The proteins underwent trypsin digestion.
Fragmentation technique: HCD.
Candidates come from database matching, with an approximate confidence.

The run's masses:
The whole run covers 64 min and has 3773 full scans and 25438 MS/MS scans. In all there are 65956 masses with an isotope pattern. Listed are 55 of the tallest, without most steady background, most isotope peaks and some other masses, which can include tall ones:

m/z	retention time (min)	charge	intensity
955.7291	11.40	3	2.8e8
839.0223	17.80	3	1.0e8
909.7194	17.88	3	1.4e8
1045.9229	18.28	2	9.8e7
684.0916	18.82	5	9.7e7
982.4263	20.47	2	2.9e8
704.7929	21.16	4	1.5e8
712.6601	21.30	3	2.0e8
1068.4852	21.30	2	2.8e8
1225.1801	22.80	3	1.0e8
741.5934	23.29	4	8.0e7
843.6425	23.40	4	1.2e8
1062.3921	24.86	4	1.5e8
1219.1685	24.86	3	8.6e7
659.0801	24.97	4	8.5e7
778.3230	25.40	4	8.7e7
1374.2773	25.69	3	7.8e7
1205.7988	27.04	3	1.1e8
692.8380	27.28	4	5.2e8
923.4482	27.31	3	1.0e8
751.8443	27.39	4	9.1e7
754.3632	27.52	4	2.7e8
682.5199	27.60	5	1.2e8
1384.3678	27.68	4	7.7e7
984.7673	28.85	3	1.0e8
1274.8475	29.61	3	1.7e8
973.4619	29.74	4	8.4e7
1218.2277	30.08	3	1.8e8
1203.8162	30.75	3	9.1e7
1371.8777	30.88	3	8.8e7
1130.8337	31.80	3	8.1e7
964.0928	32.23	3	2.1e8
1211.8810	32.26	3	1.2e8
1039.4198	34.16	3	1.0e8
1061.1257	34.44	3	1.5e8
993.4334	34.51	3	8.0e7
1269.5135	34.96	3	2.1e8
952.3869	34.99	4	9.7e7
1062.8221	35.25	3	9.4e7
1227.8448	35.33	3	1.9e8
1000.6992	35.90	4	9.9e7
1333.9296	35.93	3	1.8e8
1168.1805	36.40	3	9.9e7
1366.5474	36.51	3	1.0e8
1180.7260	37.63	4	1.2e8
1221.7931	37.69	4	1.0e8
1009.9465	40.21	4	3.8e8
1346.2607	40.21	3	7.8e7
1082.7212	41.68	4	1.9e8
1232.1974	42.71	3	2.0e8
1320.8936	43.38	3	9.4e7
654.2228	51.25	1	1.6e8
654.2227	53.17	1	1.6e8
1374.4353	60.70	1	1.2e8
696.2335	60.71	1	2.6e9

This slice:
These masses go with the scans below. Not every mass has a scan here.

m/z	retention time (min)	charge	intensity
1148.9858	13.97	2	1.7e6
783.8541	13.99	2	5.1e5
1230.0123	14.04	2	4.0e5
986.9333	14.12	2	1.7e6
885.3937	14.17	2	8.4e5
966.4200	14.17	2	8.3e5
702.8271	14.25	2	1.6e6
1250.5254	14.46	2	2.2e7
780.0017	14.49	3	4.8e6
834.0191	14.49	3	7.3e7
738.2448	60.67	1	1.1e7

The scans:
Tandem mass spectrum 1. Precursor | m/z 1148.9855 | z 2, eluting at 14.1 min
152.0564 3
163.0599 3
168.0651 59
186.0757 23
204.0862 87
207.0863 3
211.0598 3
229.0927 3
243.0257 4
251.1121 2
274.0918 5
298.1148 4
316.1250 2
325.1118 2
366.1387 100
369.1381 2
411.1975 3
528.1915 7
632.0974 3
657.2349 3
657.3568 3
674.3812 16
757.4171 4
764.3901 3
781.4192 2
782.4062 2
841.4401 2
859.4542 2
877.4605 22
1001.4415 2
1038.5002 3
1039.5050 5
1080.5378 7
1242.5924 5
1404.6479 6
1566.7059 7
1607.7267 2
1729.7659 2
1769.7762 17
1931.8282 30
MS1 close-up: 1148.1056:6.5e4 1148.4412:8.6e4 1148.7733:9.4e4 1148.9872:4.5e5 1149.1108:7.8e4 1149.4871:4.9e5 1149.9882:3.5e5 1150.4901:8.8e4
Sequences that fit: unidentified

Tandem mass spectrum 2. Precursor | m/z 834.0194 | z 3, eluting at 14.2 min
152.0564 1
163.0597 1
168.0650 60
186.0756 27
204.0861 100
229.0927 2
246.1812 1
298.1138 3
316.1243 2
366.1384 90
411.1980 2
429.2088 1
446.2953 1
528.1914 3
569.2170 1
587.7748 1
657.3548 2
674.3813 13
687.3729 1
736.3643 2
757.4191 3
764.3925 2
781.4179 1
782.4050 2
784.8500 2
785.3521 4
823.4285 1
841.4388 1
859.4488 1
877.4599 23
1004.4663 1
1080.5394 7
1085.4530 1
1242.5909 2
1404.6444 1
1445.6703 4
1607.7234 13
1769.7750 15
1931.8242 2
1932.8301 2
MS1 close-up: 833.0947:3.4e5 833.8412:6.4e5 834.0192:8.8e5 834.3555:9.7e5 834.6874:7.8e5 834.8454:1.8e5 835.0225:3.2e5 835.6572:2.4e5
Sequences that fit:
  GGN[Glycan:HexNAc5Hex5]LSVK (confidence 90%)
Interpreted peaks: {"204.09": "HexNAc", "366.14": "HexHexNAc", "168.07": "HexNAc-2H2O", "186.08": "HexNAc-H2O", "877.46": "Y1", "674.38": "Y0", "1080.54": "Y2", "528.19": "Hex2HexNAc", "411.20": "b5-H2O", "229.09": "b3", "1242.59": "Y3", "429.21": "b5", "246.18": "y2", "1404.64": "Y4", "446.30": "y4"}

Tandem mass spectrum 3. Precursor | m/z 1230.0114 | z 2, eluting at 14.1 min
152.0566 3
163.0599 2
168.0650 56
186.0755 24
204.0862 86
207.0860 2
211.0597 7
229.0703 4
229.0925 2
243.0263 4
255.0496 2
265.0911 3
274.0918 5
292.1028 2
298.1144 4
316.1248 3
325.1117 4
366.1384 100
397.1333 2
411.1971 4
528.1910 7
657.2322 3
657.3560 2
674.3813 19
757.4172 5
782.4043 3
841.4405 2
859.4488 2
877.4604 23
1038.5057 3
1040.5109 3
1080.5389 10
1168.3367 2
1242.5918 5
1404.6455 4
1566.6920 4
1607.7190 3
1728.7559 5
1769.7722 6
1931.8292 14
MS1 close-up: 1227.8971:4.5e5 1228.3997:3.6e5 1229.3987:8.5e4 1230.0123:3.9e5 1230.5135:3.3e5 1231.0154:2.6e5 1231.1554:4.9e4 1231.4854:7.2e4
Sequences that fit: not identified

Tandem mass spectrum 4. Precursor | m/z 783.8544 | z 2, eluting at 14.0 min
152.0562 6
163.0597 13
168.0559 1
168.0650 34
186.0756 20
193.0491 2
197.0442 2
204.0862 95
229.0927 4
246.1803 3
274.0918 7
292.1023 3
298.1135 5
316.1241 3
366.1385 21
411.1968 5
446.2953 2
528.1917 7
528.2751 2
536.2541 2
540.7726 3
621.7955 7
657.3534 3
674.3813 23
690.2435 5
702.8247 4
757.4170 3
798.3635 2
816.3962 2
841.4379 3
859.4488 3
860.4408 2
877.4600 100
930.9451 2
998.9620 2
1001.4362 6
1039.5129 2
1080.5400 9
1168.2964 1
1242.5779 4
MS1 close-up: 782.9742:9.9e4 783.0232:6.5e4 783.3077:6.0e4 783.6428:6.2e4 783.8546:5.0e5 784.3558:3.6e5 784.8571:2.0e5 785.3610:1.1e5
Sequences that fit:
  GGNLSVK, glycosylated (about 892 Da of glycan, composition uncertain) (confidence 90%)
Interpreted peaks: {"877.46": "Y1", "204.09": "HexNAc", "168.07": "HexNAc-2H2O", "674.38": "Y0", "366.14": "HexHexNAc", "186.08": "HexNAc-H2O", "1080.54": "Y2", "528.19": "Hex2HexNAc", "621.80": "Y3^2", "411.20": "b5-H2O", "702.82": "Y4^2", "229.09": "b3", "1242.58": "Y3", "540.77": "Y2^2", "246.18": "y2", "446.30": "y4", "528.28": "b6"}

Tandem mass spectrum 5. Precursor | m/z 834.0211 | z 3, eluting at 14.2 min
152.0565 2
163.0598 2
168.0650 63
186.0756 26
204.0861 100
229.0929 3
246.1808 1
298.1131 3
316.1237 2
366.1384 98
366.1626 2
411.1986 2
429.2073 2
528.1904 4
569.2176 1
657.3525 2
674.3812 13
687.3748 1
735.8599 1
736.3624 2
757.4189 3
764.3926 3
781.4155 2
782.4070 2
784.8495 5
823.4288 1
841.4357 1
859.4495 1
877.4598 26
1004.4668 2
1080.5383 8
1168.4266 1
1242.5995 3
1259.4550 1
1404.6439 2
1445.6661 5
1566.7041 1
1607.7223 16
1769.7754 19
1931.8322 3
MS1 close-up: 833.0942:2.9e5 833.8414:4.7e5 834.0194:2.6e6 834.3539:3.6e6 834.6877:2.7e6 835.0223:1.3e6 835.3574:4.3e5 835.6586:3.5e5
Sequences that fit:
  GGN[Glycan:HexNAc5Hex5]LSVK (confidence 90%)
Interpreted peaks: {"204.09": "HexNAc", "366.14": "HexHexNAc", "168.07": "HexNAc-2H2O", "877.46": "Y1", "186.08": "HexNAc-H2O", "674.38": "Y0", "1080.54": "Y2", "528.19": "Hex2HexNAc", "229.09": "b3", "1242.60": "Y3", "411.20": "b5-H2O", "1404.64": "Y4", "429.21": "b5", "246.18": "y2", "1566.70": "Y5"}

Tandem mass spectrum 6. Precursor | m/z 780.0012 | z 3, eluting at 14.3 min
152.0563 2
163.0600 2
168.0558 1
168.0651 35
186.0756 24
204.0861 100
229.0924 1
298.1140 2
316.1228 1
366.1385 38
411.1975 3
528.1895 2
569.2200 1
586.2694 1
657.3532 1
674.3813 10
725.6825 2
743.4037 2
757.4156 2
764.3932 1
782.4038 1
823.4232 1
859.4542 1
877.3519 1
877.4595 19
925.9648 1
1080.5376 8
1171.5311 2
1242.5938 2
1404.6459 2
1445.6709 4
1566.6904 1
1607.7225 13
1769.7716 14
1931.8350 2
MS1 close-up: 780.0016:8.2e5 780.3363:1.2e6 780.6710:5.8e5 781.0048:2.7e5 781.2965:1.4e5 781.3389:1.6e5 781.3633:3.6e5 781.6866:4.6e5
Sequences that fit: unassigned

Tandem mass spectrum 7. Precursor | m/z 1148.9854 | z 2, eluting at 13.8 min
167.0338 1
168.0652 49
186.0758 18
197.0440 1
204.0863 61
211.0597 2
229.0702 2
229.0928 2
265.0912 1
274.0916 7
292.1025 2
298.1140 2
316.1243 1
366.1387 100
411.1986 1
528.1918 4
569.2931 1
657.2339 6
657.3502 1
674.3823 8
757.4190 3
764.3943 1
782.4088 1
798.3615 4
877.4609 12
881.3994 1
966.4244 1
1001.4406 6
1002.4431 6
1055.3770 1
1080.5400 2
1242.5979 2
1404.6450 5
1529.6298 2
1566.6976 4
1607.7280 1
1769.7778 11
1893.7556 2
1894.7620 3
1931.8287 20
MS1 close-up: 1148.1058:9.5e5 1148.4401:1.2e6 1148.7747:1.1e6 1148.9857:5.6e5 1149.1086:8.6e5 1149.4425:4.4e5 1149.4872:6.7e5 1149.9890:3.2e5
Sequences that fit: unassigned

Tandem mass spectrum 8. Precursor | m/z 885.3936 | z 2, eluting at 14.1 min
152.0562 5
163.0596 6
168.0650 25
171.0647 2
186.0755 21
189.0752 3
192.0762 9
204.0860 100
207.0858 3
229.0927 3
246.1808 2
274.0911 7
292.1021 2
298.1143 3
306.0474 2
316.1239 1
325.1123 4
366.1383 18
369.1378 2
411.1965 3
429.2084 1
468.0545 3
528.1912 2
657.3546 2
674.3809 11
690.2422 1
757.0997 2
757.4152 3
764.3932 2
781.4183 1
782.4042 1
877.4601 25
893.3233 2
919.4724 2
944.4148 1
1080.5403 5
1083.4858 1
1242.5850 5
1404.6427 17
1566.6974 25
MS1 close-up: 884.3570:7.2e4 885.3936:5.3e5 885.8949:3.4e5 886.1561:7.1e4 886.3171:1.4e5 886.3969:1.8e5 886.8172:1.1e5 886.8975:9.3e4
Sequences that fit:
  GGNLSVK, glycosylated (about 1095 Da of glycan, composition uncertain) (confidence 90%)
Interpreted peaks: {"204.09": "HexNAc", "877.46": "Y1", "1566.70": "Y5", "168.07": "HexNAc-2H2O", "186.08": "HexNAc-H2O", "366.14": "HexHexNAc", "1404.64": "Y4", "674.38": "Y0", "1080.54": "Y2", "1242.59": "Y3", "411.20": "b5-H2O", "229.09": "b3", "528.19": "Hex2HexNAc", "246.18": "y2", "429.21": "b5"}

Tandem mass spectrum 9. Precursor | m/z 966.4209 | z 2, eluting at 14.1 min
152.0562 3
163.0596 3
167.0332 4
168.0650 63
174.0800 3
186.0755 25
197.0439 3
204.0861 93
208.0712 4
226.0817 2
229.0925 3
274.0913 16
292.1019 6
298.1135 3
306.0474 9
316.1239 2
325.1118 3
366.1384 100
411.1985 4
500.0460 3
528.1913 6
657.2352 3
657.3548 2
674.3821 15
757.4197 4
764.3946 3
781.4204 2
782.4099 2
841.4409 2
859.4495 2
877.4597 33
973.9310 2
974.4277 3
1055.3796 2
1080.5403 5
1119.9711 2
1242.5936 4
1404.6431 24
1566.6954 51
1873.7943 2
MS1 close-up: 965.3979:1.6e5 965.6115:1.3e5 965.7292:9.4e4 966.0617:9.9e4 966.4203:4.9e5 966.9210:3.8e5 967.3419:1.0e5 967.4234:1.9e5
Sequences that fit: unidentified

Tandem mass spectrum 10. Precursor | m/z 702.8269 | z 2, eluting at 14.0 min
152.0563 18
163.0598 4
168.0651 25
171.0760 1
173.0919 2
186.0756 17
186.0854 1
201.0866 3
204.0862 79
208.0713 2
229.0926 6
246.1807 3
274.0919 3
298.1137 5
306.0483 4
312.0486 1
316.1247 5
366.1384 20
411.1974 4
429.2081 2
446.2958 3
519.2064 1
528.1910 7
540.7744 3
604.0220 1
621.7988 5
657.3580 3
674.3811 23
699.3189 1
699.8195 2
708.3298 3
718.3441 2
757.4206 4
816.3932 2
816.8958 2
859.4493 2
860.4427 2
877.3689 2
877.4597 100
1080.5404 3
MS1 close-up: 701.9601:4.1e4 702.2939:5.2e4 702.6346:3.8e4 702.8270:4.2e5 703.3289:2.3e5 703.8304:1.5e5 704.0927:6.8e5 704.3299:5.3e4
Sequences that fit:
  GGN[Glycan:HexNAc2Hex2]LSVK (confidence 90%)
Interpreted peaks: {"877.46": "Y1", "204.09": "HexNAc", "168.07": "HexNAc-2H2O", "674.38": "Y0", "366.14": "HexHexNAc", "186.08": "HexNAc-H2O", "528.19": "Hex2HexNAc", "229.09": "b3", "621.80": "Y3^2", "411.20": "b5-H2O", "1080.54": "Y2", "540.77": "Y2^2", "246.18": "y2", "446.30": "y4", "429.21": "b5"}

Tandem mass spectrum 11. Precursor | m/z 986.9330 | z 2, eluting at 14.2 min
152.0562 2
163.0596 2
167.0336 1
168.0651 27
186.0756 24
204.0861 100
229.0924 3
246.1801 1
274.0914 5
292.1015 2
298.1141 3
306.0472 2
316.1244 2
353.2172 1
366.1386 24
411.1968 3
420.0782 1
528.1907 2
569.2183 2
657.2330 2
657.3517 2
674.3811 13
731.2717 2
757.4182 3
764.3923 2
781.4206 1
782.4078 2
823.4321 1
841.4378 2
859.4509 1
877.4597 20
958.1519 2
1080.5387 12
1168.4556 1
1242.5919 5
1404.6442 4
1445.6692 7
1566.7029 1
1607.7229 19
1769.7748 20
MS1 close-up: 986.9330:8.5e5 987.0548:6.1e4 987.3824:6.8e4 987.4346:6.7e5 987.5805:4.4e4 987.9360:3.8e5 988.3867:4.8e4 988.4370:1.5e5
Sequences that fit:
  GGNLSVK carrying about 1298 Da of N-glycan of unsettled composition (confidence 90%)
Interpreted peaks: {"204.09": "HexNAc", "168.07": "HexNAc-2H2O", "366.14": "HexHexNAc", "186.08": "HexNAc-H2O", "877.46": "Y1", "674.38": "Y0", "1080.54": "Y2", "1242.59": "Y3", "1404.64": "Y4", "411.20": "b5-H2O", "229.09": "b3", "528.19": "Hex2HexNAc", "246.18": "y2", "1566.70": "Y5"}

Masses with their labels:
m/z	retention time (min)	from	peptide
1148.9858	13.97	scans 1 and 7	unlabelled
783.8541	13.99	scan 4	GGNLSVK plus an N-glycan near 892 Da; its composition is open
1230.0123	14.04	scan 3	unlabelled
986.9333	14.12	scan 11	GGNLSVK, glycosylated (about 1298 Da of glycan, composition uncertain)
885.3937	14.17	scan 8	GGNLSVK with an N-glycan of about 1095 Da, composition not settled
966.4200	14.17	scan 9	unlabelled
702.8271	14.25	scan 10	GGN[Glycan:HexNAc2Hex2]LSVK
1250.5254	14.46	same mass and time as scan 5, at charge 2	GGN[Glycan:HexNAc5Hex5]LSVK
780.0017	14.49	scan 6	unlabelled
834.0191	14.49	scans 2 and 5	GGN[Glycan:HexNAc5Hex5]LSVK
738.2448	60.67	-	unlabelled